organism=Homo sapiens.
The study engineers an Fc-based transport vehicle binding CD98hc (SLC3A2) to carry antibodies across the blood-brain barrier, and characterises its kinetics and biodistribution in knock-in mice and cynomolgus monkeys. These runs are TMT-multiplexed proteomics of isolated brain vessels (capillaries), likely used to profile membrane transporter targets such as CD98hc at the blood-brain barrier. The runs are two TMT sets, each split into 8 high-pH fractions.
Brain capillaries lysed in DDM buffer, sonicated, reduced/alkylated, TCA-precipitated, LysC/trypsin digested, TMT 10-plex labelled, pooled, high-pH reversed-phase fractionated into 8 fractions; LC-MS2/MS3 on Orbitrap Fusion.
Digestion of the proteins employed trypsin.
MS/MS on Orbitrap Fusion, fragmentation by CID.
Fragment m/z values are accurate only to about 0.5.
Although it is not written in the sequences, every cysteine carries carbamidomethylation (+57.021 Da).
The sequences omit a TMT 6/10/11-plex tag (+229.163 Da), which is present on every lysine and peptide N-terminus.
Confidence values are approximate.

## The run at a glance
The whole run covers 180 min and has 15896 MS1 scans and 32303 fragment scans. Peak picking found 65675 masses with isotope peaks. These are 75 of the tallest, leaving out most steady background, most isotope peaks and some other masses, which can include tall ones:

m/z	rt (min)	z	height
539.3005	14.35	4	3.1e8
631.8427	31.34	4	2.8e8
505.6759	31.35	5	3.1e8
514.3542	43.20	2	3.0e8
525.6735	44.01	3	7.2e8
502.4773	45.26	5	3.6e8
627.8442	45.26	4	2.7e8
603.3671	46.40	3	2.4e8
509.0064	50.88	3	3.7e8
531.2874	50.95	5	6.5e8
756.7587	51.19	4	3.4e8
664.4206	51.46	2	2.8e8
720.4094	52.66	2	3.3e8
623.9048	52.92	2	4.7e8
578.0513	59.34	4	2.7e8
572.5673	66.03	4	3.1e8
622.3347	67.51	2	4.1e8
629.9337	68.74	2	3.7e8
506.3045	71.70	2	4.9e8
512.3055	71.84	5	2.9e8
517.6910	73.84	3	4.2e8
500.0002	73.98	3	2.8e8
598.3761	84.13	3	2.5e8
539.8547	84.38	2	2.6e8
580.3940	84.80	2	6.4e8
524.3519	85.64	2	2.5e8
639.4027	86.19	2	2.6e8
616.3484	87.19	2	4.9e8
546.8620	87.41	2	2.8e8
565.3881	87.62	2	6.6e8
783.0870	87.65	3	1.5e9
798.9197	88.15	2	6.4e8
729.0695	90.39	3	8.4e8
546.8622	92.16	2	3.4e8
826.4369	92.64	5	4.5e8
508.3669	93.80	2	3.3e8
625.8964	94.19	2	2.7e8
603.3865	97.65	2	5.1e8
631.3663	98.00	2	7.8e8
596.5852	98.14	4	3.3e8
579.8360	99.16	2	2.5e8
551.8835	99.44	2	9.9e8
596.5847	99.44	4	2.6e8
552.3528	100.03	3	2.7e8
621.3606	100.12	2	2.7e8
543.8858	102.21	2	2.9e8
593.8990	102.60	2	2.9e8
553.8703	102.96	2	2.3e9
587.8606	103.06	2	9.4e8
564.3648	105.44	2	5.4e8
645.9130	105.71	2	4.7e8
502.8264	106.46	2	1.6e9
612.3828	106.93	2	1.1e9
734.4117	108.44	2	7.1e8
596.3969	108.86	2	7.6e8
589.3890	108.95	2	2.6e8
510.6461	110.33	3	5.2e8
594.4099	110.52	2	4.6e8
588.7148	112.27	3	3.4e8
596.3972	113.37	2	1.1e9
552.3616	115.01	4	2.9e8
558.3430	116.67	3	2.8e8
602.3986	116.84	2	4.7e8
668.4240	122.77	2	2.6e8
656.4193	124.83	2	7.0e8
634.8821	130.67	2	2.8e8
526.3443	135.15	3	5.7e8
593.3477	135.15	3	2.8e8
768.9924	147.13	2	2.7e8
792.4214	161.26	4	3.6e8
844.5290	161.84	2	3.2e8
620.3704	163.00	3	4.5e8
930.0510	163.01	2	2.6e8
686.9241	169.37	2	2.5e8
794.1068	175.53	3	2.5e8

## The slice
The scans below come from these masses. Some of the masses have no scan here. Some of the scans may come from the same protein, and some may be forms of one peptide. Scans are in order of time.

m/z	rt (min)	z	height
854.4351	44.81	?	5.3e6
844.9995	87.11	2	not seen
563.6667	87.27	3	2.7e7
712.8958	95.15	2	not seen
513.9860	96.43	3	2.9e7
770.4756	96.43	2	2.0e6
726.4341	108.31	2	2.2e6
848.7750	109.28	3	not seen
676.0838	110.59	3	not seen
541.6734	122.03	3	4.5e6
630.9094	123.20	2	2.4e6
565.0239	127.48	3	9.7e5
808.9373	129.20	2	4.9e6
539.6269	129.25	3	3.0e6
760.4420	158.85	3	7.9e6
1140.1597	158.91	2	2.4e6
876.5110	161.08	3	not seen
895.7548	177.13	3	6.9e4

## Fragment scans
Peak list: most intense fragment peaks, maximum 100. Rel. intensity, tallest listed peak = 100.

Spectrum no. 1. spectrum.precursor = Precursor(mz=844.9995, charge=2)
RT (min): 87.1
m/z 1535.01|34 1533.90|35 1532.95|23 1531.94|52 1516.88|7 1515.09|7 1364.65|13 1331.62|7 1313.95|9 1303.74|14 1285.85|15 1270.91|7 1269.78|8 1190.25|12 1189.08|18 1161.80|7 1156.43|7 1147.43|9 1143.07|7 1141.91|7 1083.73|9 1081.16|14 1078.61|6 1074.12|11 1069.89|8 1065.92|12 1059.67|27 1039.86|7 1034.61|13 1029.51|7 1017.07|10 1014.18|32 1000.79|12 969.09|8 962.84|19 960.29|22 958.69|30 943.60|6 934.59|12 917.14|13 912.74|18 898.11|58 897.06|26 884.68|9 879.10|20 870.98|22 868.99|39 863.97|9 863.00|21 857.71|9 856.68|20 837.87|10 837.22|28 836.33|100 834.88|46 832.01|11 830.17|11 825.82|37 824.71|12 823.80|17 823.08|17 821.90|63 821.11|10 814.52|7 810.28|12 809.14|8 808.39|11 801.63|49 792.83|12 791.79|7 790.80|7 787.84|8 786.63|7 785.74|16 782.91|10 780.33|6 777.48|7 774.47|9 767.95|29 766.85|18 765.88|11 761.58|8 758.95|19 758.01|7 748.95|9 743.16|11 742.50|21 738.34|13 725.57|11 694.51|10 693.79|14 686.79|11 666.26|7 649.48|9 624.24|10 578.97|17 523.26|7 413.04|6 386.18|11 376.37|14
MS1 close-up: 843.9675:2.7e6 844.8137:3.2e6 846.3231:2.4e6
Matched peaks: 376.37 is y1 +K; 523.26 is y2 +F; 624.24 is y3 +T; 738.34 is y4 +N; 1303.74 is y9; 386.18 is b1 +R; 934.59 is b6-NH3; 836.33 is precursor-H2O++
Suggested sequence: RVGFYVNTFK, probability 90%
Source protein: Amphiphysin (AMPH, P49418)

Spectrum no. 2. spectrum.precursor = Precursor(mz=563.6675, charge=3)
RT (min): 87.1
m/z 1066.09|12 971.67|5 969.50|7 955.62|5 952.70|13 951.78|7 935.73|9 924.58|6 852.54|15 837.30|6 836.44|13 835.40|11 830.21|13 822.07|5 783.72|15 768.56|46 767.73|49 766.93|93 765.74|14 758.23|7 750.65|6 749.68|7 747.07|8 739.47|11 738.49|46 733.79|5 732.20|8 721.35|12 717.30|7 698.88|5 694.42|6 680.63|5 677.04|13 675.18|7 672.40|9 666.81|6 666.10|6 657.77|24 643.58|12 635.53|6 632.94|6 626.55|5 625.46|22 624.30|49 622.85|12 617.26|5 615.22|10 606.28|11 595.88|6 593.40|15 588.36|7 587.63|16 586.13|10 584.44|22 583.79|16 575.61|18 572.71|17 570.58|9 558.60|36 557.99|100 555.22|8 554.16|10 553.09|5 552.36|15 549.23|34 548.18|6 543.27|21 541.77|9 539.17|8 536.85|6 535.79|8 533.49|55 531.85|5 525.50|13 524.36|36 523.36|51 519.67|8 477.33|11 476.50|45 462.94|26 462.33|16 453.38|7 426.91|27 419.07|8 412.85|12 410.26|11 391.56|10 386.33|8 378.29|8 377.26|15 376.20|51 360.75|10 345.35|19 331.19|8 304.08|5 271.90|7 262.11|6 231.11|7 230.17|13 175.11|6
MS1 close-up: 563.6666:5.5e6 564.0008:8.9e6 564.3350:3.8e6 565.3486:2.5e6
The same neutral mass as scan 1, at another charge and at about the same time. Shared peaks include scan 1's b1, y1, y2, y3 and y4.
Matched peaks: 376.20 is y1 +K; 523.36 is y2 +F; 624.30 is y3 +T; 738.49 is y4 +N; 386.33 is b1 +R; 345.35 is b4++ +VGF; 852.54 is b5 +Y; 426.91 is b5++; 476.50 is b6++ +V; 533.49 is b7++ +N; 583.79 is b8++ +T; 657.77 is b9++ +F; 606.28 is y3-H2O; 721.35 is y4-NH3; 672.40 is b4-NH3; 557.99 is precursor-H2O+++; 377.26 is y1 isotope; 625.46 is y3 isotope; 739.47 is y4 isotope
Suggested sequence: RVGFYVNTFK, probability 99%
Source protein: Amphiphysin (AMPH, P49418)

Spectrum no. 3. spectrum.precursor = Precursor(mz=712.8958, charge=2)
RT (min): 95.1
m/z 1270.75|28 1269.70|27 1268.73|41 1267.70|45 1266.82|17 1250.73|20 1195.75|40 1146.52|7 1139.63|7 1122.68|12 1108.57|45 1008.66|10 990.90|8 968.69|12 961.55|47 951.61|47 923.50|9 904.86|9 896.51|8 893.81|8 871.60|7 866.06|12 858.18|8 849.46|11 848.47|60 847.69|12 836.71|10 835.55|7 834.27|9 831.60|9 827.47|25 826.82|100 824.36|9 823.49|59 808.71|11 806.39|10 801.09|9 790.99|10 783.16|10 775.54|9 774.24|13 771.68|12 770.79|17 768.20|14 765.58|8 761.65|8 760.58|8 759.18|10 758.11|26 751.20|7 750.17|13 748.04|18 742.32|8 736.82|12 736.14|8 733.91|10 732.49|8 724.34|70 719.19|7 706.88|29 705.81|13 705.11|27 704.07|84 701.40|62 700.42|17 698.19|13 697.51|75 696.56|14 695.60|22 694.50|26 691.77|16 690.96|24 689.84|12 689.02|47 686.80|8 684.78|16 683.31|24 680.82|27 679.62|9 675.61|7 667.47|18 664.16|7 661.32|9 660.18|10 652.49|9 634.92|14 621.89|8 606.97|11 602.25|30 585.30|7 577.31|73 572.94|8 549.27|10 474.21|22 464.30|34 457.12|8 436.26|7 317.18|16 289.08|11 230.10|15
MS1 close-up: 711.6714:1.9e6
Matched peaks: 474.21 is y4; 602.25 is y5 +Q; 701.40 is y6 +V; 848.47 is y7 +F; 961.55 is y8 +L; 1108.57 is y9 +F; 317.18 is b1 +S; 464.30 is b2 +F; 577.31 is b3 +L; 724.34 is b4 +F; 823.49 is b5 +V; 951.61 is b6 +Q; 1008.66 is b7 +G; 1122.68 is b8 +N; 1250.73 is b9 +Q; 585.30 is y5-NH3; 436.26 is a2; 549.27 is a3; 704.07 is precursor-H2O++; 824.36 is b5 isotope; 849.46 is y7 isotope
Suggested sequence: SFLFVQGNQR, probability 99%
Source protein: Collagen alpha-3(IV) chain (COL4A3, Q01955)

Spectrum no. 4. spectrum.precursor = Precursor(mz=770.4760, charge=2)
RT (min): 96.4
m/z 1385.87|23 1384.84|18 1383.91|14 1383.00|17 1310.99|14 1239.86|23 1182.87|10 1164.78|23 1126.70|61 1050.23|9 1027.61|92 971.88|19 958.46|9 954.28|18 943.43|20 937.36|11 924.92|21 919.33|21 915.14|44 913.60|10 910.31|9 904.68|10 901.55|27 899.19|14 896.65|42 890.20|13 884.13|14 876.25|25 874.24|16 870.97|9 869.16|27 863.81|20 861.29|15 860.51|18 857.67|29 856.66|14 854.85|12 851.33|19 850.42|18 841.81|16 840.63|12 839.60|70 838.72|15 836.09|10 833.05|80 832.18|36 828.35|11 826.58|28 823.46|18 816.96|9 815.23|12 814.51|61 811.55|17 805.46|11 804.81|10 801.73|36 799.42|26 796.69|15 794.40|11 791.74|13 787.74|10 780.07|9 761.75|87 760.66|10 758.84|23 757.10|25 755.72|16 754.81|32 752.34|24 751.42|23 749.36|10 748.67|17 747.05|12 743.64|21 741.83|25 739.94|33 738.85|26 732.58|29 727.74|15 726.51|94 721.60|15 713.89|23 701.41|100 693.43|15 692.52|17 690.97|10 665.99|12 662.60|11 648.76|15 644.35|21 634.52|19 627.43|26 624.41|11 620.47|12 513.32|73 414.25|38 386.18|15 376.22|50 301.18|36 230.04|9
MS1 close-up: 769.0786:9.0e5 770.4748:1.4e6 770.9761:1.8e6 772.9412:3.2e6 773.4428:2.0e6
Matched peaks: 376.22 is y1 +K; 513.32 is y2 +H; 644.35 is y3 +M; 701.41 is y4 +G; 814.51 is y5 +I; 913.60 is y6 +V; 1027.61 is y7 +N; 1126.70 is y8 +V; 1239.86 is y9 +I; 620.47 is y9++; 301.18 is b1 +A; 414.25 is b2 +I; 627.43 is b4 +VN; 726.51 is b5 +V; 839.60 is b6 +I; 896.65 is b7 +G; 1164.78 is b9 +MH; 761.75 is precursor-H2O++; 840.63 is b6 isotope
Suggested sequence: AIVNVIGMHK, probability 99%
Source protein: Splicing factor 3B subunit 1 (SF3B1, O75533)

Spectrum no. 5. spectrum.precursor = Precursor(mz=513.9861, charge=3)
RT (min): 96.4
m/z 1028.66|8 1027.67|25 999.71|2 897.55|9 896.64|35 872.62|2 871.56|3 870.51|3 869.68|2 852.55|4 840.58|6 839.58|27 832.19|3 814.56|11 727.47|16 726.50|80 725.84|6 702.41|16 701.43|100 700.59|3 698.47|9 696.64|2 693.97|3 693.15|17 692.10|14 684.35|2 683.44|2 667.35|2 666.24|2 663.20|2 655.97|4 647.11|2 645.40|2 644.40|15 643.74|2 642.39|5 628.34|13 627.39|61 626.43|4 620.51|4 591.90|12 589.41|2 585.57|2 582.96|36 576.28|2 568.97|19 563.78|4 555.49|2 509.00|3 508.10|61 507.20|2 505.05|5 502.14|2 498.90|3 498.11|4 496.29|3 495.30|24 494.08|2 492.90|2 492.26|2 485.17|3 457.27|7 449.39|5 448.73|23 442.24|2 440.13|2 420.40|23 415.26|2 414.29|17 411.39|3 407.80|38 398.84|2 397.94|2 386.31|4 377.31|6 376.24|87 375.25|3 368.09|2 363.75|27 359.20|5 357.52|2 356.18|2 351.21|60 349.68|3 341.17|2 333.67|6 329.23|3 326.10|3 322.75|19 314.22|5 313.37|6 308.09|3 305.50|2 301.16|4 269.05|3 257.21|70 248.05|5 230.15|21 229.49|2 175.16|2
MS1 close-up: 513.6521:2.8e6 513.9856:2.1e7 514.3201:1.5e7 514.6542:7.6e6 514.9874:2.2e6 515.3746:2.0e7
Same neutral mass as scan 4, in a different charge state and at about the same time. Shared peaks include scan 4's b5, b6, b7, y1, y3, y4, y5 and y9++.
Matched peaks: 376.24 is y1 +K; 644.40 is y3 +MH; 322.75 is y3++; 701.43 is y4 +G; 351.21 is y4++; 814.56 is y5 +I; 407.80 is y5++; 457.27 is y6++ +V; 620.51 is y9++ +IVN; 301.16 is b1 +A; 414.29 is b2 +I; 627.39 is b4 +VN; 726.50 is b5 +V; 363.75 is b5++; 839.58 is b6 +I; 420.40 is b6++; 896.64 is b7 +G; 582.96 is b9++ +MH; 626.43 is y3-H2O; 683.44 is y4-H2O; 386.31 is a2; 257.21 is y2++ or b3++; 495.30 is y2-H2O or b3-H2O; 1027.67 is y7 or b8; 508.10 is precursor-H2O+++; 377.31 is y1 isotope; 415.26 is b2 isotope; 628.34 is b4 isotope; 645.40 is y3 isotope; 702.41 is y4 isotope; 727.47 is b5 isotope; 840.58 is b6 isotope; 897.55 is b7 isotope
Suggested sequence: AIVNVIGMHK, probability 99%
Source protein: Splicing factor 3B subunit 1 (SF3B1, O75533)

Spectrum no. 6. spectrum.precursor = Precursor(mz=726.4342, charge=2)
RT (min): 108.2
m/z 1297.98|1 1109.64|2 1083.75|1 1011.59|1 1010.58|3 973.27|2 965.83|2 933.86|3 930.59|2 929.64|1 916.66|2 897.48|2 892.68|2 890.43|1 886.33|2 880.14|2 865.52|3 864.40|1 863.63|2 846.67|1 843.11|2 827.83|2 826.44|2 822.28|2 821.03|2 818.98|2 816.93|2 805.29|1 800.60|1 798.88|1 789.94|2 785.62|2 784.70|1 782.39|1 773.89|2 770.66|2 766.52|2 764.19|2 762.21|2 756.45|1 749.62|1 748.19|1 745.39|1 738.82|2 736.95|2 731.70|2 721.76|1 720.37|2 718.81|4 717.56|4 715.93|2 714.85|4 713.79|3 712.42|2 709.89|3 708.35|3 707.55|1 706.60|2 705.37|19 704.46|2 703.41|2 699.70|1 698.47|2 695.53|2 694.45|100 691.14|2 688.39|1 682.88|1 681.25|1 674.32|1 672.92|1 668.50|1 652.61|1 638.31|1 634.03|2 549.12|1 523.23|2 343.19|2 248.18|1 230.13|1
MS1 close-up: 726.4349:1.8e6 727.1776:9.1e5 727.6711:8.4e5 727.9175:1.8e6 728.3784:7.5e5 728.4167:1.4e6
Matched peaks: 523.23 is y5; 1010.58 is y9; 717.56 is precursor-H2O++; 1011.59 is y9 isotope
Suggested sequence: LVLLNM[Oxidation]PGPPR, probability 90%
Source protein: Solute carrier family 12 member 5 (SLC12A5, Q9H2X9) (or a close relative)

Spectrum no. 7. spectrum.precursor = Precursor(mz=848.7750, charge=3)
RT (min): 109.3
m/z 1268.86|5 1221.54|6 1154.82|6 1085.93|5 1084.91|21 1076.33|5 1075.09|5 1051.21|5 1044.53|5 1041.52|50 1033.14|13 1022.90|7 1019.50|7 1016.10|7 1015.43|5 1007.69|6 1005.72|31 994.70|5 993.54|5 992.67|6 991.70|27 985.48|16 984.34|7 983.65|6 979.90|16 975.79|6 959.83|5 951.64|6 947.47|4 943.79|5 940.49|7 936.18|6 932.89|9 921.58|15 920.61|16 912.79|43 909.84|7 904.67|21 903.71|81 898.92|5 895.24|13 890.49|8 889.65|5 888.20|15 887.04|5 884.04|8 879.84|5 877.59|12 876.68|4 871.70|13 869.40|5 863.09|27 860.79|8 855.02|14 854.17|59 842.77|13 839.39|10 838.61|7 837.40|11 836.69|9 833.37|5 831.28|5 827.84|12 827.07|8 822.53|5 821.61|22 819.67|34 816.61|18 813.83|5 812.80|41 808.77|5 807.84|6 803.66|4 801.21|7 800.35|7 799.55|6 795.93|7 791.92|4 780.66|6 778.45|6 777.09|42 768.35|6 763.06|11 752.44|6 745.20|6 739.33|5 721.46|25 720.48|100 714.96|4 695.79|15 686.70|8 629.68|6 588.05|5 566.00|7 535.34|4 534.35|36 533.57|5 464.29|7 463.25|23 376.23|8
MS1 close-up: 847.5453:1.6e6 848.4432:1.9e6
Matched peaks: 376.23 is y1 +K; 463.25 is y2 +S; 534.35 is y3 +A; 720.48 is y4 +W; 819.67 is y5 +V; 920.61 is y6 +T; 991.70 is y7 +A; 1154.82 is y8 +Y; 1268.86 is y9 +N; 816.61 is y12++ +N[Deamidated]M[Oxidation]T; 799.55 is b5; 695.79 is b10++; 777.09 is b11++ +Y; 812.80 is b12++ +A; 912.79 is b14++ +TV; 1005.72 is b15++ +W; 1041.52 is b16++ +A; 1084.91 is b17++ +S; 464.29 is y2 isotope; 535.34 is y3 isotope; 721.46 is y4 isotope; 992.67 is y7 isotope
Suggested sequence: LFTAHNN[Deamidated]M[Oxidation]TNYATVWASK, probability 35%; alternatively LFTAHN[Deamidated]NM[Oxidation]TNYATVWASK, probability 30%; alternatively LFTAHNNM[Oxidation]TN[Deamidated]YATVWASK, probability 20%
These differ only in where the modification sits.
Source protein: ATP-dependent RNA helicase A (DHX9, Q08211)

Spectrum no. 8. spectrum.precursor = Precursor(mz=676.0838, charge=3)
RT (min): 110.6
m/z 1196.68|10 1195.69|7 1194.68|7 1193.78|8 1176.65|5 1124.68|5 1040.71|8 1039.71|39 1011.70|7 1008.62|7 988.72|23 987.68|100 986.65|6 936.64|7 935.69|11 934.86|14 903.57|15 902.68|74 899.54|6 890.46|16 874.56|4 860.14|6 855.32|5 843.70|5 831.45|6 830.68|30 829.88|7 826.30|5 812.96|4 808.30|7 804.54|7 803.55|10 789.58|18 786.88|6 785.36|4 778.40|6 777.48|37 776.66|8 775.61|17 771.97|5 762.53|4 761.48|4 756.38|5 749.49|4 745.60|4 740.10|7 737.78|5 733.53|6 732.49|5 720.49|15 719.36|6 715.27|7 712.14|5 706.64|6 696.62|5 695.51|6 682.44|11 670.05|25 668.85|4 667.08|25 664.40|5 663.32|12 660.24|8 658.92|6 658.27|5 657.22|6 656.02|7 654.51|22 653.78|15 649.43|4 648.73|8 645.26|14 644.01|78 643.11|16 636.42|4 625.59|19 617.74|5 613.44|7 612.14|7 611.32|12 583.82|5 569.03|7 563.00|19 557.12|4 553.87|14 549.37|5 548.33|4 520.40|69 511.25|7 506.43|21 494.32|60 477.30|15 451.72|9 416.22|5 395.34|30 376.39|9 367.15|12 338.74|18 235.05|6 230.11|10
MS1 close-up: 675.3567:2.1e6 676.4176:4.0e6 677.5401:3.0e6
Matched peaks: 376.39 is y1 +K; 477.30 is y2 +T; 663.32 is y3 +W; 720.49 is y4 +G; 777.48 is y5 +G; 890.46 is y6 +L; 987.68 is y7 +P; 494.32 is y7++; 1124.68 is y8 +H; 563.00 is y8++; 732.49 is y11++ +LLL; 830.68 is y13++ +PV; 367.15 is b1 +H; 338.74 is b4++ +PVL; 789.58 is b5 +L; 395.34 is b5++; 902.68 is b6 +L; 1039.71 is b7 +H; 520.40 is b7++; 569.03 is b8++ +P; 625.59 is b9++ +L; 682.44 is b11++ +GG; 775.61 is b12++ +W; 667.08 is y10-H2O++; 664.40 is y3 isotope; 778.40 is y5 isotope; 903.57 is b6 isotope; 988.72 is y7 isotope; 1040.71 is b7 isotope
Suggested sequence: HPVLLLHPLGGWTK, probability 99%
Source protein: Bifunctional 3'-phosphoadenosine 5'-phosphosulfate synthase 2 (PAPSS2, O95340)

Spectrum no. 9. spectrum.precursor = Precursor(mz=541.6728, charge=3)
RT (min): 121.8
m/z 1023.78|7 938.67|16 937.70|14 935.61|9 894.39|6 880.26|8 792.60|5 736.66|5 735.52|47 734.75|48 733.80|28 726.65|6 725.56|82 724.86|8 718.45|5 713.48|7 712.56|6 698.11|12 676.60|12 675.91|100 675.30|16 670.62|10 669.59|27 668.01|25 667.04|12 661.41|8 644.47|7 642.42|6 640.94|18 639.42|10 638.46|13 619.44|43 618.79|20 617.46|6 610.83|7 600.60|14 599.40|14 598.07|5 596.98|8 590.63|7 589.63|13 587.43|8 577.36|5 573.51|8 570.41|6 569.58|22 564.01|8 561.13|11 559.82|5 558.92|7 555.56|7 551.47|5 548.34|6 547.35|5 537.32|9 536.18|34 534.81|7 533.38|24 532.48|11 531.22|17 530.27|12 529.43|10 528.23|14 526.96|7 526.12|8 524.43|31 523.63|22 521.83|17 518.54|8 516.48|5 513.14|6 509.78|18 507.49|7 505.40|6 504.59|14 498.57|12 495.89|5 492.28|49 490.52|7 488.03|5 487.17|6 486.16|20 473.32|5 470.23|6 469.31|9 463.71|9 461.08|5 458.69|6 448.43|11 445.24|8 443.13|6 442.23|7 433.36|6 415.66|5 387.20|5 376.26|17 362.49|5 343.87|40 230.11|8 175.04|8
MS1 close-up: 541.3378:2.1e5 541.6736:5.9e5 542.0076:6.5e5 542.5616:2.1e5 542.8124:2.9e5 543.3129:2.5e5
Matched peaks: 175.04 is y1 +R; 387.20 is y3 +LV; 486.16 is y4 +V; 599.40 is y5 +L; 712.56 is y6 +L; 937.70 is y8 +PQ; 547.35 is y9++ +R; 530.27 is b2 +NW; 343.87 is b3++ +R; 569.58 is b7++; 618.79 is b8++ +V; 675.91 is b9++ +L; 469.31 is y8++ or y4-NH3; 487.17 is y4 isotope
Suggested sequence: NWRPQLLVLVR, probability 90%
Source protein: Solute carrier family 12 member 5 (SLC12A5, Q9H2X9)

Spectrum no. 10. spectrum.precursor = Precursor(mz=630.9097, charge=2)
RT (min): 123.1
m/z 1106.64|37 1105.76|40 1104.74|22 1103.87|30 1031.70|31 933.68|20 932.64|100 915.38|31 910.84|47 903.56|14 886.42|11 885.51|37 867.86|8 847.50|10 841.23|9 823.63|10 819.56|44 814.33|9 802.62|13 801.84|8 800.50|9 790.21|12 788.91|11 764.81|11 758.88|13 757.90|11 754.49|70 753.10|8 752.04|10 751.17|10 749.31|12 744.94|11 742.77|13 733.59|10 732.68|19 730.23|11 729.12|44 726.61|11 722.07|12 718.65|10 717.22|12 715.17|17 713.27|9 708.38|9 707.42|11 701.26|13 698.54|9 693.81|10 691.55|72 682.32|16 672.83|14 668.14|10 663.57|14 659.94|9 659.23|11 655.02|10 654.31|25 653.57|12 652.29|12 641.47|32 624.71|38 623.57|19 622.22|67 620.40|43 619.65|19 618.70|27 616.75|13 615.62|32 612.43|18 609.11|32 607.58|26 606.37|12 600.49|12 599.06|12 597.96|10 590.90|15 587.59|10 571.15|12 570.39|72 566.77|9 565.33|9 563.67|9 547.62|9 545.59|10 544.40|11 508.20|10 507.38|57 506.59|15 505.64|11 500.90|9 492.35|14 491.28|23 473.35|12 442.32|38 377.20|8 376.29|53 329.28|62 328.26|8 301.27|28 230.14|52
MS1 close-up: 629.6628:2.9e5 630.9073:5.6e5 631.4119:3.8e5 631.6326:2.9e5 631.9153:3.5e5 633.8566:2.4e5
Matched peaks: 376.29 is y1 +K; 507.38 is y2 +M; 620.40 is y3 +L; 691.55 is y4 +A; 819.56 is y5 +Q; 932.64 is y6 +L; 329.28 is b1 +V; 442.32 is b2 +L; 570.39 is b3 +Q; 641.47 is b4 +A; 754.49 is b5 +L; 885.51 is b6 +M; 301.27 is a1; 622.22 is precursor-H2O++; 377.20 is y1 isotope; 508.20 is y2 isotope; 886.42 is b6 isotope; 933.68 is y6 isotope
Suggested sequence: VLQALMK, probability 99%
Source protein: Structural maintenance of chromosomes protein 6 (SMC6, Q96SB8)

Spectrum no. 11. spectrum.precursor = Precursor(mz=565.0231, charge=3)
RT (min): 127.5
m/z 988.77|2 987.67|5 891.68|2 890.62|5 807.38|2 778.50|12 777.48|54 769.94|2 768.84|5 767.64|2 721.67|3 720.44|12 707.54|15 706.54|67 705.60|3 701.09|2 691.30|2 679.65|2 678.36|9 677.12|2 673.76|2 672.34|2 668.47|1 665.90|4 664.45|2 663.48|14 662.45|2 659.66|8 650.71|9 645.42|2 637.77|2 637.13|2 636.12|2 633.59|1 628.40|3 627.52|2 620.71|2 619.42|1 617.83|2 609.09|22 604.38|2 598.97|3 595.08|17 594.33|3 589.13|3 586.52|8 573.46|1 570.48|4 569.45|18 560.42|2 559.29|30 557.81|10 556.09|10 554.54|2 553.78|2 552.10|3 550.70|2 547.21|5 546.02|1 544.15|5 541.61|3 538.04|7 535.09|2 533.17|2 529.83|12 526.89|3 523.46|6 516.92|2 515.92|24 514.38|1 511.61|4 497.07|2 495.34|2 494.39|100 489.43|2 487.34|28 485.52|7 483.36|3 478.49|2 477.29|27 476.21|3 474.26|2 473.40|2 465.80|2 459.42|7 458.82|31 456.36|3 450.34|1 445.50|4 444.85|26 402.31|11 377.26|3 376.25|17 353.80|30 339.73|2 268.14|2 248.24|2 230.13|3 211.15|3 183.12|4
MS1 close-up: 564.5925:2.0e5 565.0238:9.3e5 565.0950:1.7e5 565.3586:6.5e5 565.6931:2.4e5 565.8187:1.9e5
Relative to scan 8, the neutral mass is about 333.18 Da lighter. Recurring here: scan 8's y1, y2, y3, y4, y5, y6, y7 and y7++. Moved by the same mass, divided by the ion's charge: scan 8's b5 to 456.36 (b2 here), b6 to 569.45 (b3 here), b7 to 706.54 (b4 here), b7++ to 353.80 (b4++ here), b8++ to 402.31 (b5++ here).
Matched peaks: 376.25 is y1 +K; 477.29 is y2 +T; 663.48 is y3 +W; 720.44 is y4 +G; 777.48 is y5 +G; 890.62 is y6 +L; 987.67 is y7 +P; 494.39 is y7++; 456.36 is b2 +LL; 569.45 is b3 +L; 706.54 is b4 +H; 353.80 is b4++; 402.31 is b5++ +P; 458.82 is b6++ +L; 487.34 is b7++ +G; 515.92 is b8++ +G; 609.09 is b9++ +W; 645.42 is y3-H2O; 650.71 is b10-H2O++; 559.29 is precursor-H2O+++; 377.26 is y1 isotope; 478.49 is y2 isotope; 570.48 is b3 isotope; 664.45 is y3 isotope; 707.54 is b4 isotope; 778.50 is y5 isotope; 891.68 is y6 isotope; 988.77 is y7 isotope
Suggested sequence: LLLHPLGGWTK, probability 99%
Source protein: Bifunctional 3'-phosphoadenosine 5'-phosphosulfate synthase 2 (PAPSS2, O95340) (or a close relative)

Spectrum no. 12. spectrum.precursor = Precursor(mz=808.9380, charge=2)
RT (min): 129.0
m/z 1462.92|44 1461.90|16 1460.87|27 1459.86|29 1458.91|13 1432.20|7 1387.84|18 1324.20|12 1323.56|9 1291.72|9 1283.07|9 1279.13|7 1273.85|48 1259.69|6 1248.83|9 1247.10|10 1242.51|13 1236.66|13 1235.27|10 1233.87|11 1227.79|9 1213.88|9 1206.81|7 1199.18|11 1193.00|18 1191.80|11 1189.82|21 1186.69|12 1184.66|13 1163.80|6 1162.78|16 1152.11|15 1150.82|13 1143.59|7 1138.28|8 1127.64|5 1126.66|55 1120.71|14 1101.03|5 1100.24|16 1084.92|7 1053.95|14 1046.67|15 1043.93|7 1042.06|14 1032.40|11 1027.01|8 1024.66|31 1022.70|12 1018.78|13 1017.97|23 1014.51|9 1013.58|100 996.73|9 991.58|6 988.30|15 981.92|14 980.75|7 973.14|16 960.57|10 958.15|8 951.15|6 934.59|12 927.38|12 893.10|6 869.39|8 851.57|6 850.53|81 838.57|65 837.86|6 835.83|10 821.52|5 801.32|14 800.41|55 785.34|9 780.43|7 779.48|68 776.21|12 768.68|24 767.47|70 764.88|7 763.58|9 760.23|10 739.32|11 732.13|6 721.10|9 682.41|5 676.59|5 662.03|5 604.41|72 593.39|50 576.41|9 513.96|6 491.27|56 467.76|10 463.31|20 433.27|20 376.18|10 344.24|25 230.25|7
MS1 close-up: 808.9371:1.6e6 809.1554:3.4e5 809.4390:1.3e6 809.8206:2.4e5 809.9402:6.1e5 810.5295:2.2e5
Matched peaks: 433.27 is y2 +GK; 593.39 is y3 +C; 779.48 is y4 +W; 850.53 is y5 +A; 1013.58 is y6 +Y; 1126.66 is y7 +L; 1273.85 is y8 +F; 344.24 is b1 +N; 491.27 is b2 +F; 604.41 is b3 +L; 767.47 is b4 +Y; 838.57 is b5 +A; 1024.66 is b6 +W; 1184.66 is b7 +C; 821.52 is b5-NH3; 463.31 is a2; 576.41 is a3 or y3-NH3; 800.41 is precursor-H2O++; 780.43 is y4 isotope; 851.57 is y5 isotope; 1014.51 is y6 isotope; 1127.64 is y7 isotope
Suggested sequence: NFLYAWCGK, probability 99%
Source protein: ATP-dependent RNA helicase A (DHX9, Q08211)

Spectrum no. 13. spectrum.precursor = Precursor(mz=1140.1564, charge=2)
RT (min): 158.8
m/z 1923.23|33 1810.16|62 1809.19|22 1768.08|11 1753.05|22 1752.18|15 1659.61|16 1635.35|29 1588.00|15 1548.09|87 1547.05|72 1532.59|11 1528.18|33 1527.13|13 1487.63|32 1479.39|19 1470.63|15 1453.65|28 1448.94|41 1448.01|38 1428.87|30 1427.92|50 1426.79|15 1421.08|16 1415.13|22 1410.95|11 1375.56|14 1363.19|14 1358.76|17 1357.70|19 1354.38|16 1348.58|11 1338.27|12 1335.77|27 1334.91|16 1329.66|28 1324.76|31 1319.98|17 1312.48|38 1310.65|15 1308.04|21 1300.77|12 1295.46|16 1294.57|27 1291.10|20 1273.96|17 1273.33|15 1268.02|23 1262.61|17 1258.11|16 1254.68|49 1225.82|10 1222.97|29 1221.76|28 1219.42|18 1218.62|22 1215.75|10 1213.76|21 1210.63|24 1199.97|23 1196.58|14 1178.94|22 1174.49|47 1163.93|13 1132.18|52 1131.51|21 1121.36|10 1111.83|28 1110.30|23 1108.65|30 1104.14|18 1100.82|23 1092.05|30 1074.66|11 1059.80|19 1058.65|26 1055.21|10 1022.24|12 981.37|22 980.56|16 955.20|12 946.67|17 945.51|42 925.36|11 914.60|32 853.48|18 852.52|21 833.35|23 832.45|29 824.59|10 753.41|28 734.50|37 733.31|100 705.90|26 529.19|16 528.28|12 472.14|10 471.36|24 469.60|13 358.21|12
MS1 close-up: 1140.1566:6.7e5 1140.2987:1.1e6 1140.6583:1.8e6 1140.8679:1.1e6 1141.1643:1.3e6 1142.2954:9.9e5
Matched peaks: 733.31 is y7; 832.45 is y8 +V; 945.51 is y9 +L; 1058.65 is y10 +I; 1427.92 is y13 +QQI; 1527.13 is y14 +V; 1752.18 is y16 +PQ; 1809.19 is y17 +G; 358.21 is b1 +Q; 471.36 is b2 +L; 528.28 is b3 +G; 753.41 is b5 +PQ; 852.52 is b6 +V; 980.56 is b7 +Q; 1108.65 is b8 +Q; 1221.76 is b9 +I; 1334.91 is b10 +I; 1448.01 is b11 +L; 1547.05 is b12 +V; 824.59 is a6; 1131.51 is precursor-H2O++; 734.50 is y7 isotope; 946.67 is y9 isotope; 1059.80 is y10 isotope; 1428.87 is y13 isotope; 1448.94 is b11 isotope
Suggested sequence: QLGPQVQQIILVSPMGVSR, probability 99%
Source protein: General vesicular transport factor p115 (USO1, O60763)

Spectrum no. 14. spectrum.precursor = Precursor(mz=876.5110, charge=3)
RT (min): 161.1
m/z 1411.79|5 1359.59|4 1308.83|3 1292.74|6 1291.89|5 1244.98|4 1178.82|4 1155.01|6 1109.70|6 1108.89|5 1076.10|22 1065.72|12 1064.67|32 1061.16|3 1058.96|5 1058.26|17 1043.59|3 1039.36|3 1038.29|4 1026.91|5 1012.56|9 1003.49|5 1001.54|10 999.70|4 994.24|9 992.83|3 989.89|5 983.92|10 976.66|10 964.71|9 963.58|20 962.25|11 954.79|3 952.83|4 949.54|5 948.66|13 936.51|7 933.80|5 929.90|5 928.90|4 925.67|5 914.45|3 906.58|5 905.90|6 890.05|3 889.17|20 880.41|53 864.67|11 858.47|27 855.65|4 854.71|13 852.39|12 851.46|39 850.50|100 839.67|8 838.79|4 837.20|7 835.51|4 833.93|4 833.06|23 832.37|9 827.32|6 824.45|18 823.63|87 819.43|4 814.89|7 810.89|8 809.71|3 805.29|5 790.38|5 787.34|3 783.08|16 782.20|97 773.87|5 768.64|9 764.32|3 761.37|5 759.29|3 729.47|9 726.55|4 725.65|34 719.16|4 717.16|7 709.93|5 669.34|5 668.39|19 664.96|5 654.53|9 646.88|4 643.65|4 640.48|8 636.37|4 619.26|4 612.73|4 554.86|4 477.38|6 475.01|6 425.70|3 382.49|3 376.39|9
Matched peaks: -
Suggested sequence: unknown

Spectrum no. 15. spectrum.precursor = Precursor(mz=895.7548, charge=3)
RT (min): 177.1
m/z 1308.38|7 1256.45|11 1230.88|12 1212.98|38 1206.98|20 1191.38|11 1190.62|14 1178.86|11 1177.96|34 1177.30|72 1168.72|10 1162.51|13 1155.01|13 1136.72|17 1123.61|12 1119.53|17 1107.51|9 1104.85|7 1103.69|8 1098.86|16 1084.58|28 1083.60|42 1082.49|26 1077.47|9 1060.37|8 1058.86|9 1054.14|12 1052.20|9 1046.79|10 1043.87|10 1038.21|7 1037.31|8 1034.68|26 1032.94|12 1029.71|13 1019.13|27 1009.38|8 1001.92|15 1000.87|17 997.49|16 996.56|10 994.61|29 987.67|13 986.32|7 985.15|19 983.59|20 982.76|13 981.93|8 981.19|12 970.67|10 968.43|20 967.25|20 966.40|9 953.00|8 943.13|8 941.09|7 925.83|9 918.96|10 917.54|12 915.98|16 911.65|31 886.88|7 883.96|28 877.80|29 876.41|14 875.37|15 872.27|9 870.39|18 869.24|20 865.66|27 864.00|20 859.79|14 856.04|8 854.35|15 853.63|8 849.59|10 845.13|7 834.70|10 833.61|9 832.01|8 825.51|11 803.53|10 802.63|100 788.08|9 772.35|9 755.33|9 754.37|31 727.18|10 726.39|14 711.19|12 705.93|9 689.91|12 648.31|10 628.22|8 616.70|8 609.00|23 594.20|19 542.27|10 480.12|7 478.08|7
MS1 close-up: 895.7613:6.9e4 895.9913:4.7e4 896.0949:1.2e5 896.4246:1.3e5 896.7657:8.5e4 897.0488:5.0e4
Matched peaks: 754.37 is y6; 968.43 is y8 +DV; 1082.49 is y9 +N; 648.31 is y11++ +NV; 1054.14 is y17++; 1155.01 is y19++ +TT; 726.39 is b4; 1083.60 is b7 +PFL; 802.63 is b11++; 1046.79 is b15++; 1103.69 is b16++ +N; 1177.30 is b17++ +F; 1212.98 is b18++ +A; 755.33 is y6 isotope; 1084.58 is b7 isotope
Suggested sequence: FTTM[Oxidation]PFLFCNVNDVCNFASR, probability 90%
Source protein: Collagen alpha-3(IV) chain (COL4A3, Q01955)

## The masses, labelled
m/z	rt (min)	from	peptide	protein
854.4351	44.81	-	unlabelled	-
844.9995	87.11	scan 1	RVGFYVNTFK	AMPH
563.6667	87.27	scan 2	RVGFYVNTFK	AMPH
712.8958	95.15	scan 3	SFLFVQGNQR	COL4A3
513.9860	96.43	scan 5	AIVNVIGMHK	SF3B1
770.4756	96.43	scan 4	AIVNVIGMHK	SF3B1
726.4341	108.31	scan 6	LVLLNM[Oxidation]PGPPR	SLC12A5 (or a close relative)
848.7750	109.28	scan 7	LFTAHNN[Deamidated]M[Oxidation]TNYATVWASK (site uncertain)	DHX9
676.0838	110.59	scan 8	HPVLLLHPLGGWTK	PAPSS2
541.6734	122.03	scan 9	NWRPQLLVLVR	SLC12A5
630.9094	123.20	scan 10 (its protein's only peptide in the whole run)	VLQALMK	SMC6 (rests on one peptide)
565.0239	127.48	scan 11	LLLHPLGGWTK	PAPSS2 (or a close relative)
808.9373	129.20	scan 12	NFLYAWCGK	DHX9
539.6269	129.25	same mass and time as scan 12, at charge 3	NFLYAWCGK	DHX9
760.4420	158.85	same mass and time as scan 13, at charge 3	QLGPQVQQIILVSPMGVSR	USO1
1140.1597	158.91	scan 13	QLGPQVQQIILVSPMGVSR	USO1
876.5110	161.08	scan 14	unlabelled	-
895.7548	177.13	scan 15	FTTM[Oxidation]PFLFCNVNDVCNFASR	COL4A3

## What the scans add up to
- Scans 3 and 15: 2 peptides of Collagen alpha-3(IV) chain (COL4A3, Q01955). These scans cover residues 1472-1481 and 1497-1516 of its 1670 residues.
- Scans 6 and 9: 2 peptides of Solute carrier family 12 member 5 (SLC12A5, Q9H2X9). These scans cover residues 692-702 and 1092-1102 of its 1139 residues. 1 of the peptides could also come from a close relative.
- Scans 7 and 12: 2 peptides of ATP-dependent RNA helicase A (DHX9, Q08211). These scans cover residues 6-14 and 738-755 of its 1270 residues.
- Scans 8 and 11: 2 peptides of Bifunctional 3'-phosphoadenosine 5'-phosphosulfate synthase 2 (PAPSS2, O95340). These scans cover residues 436-449 of its 614 residues. 1 of the peptides could also come from a close relative.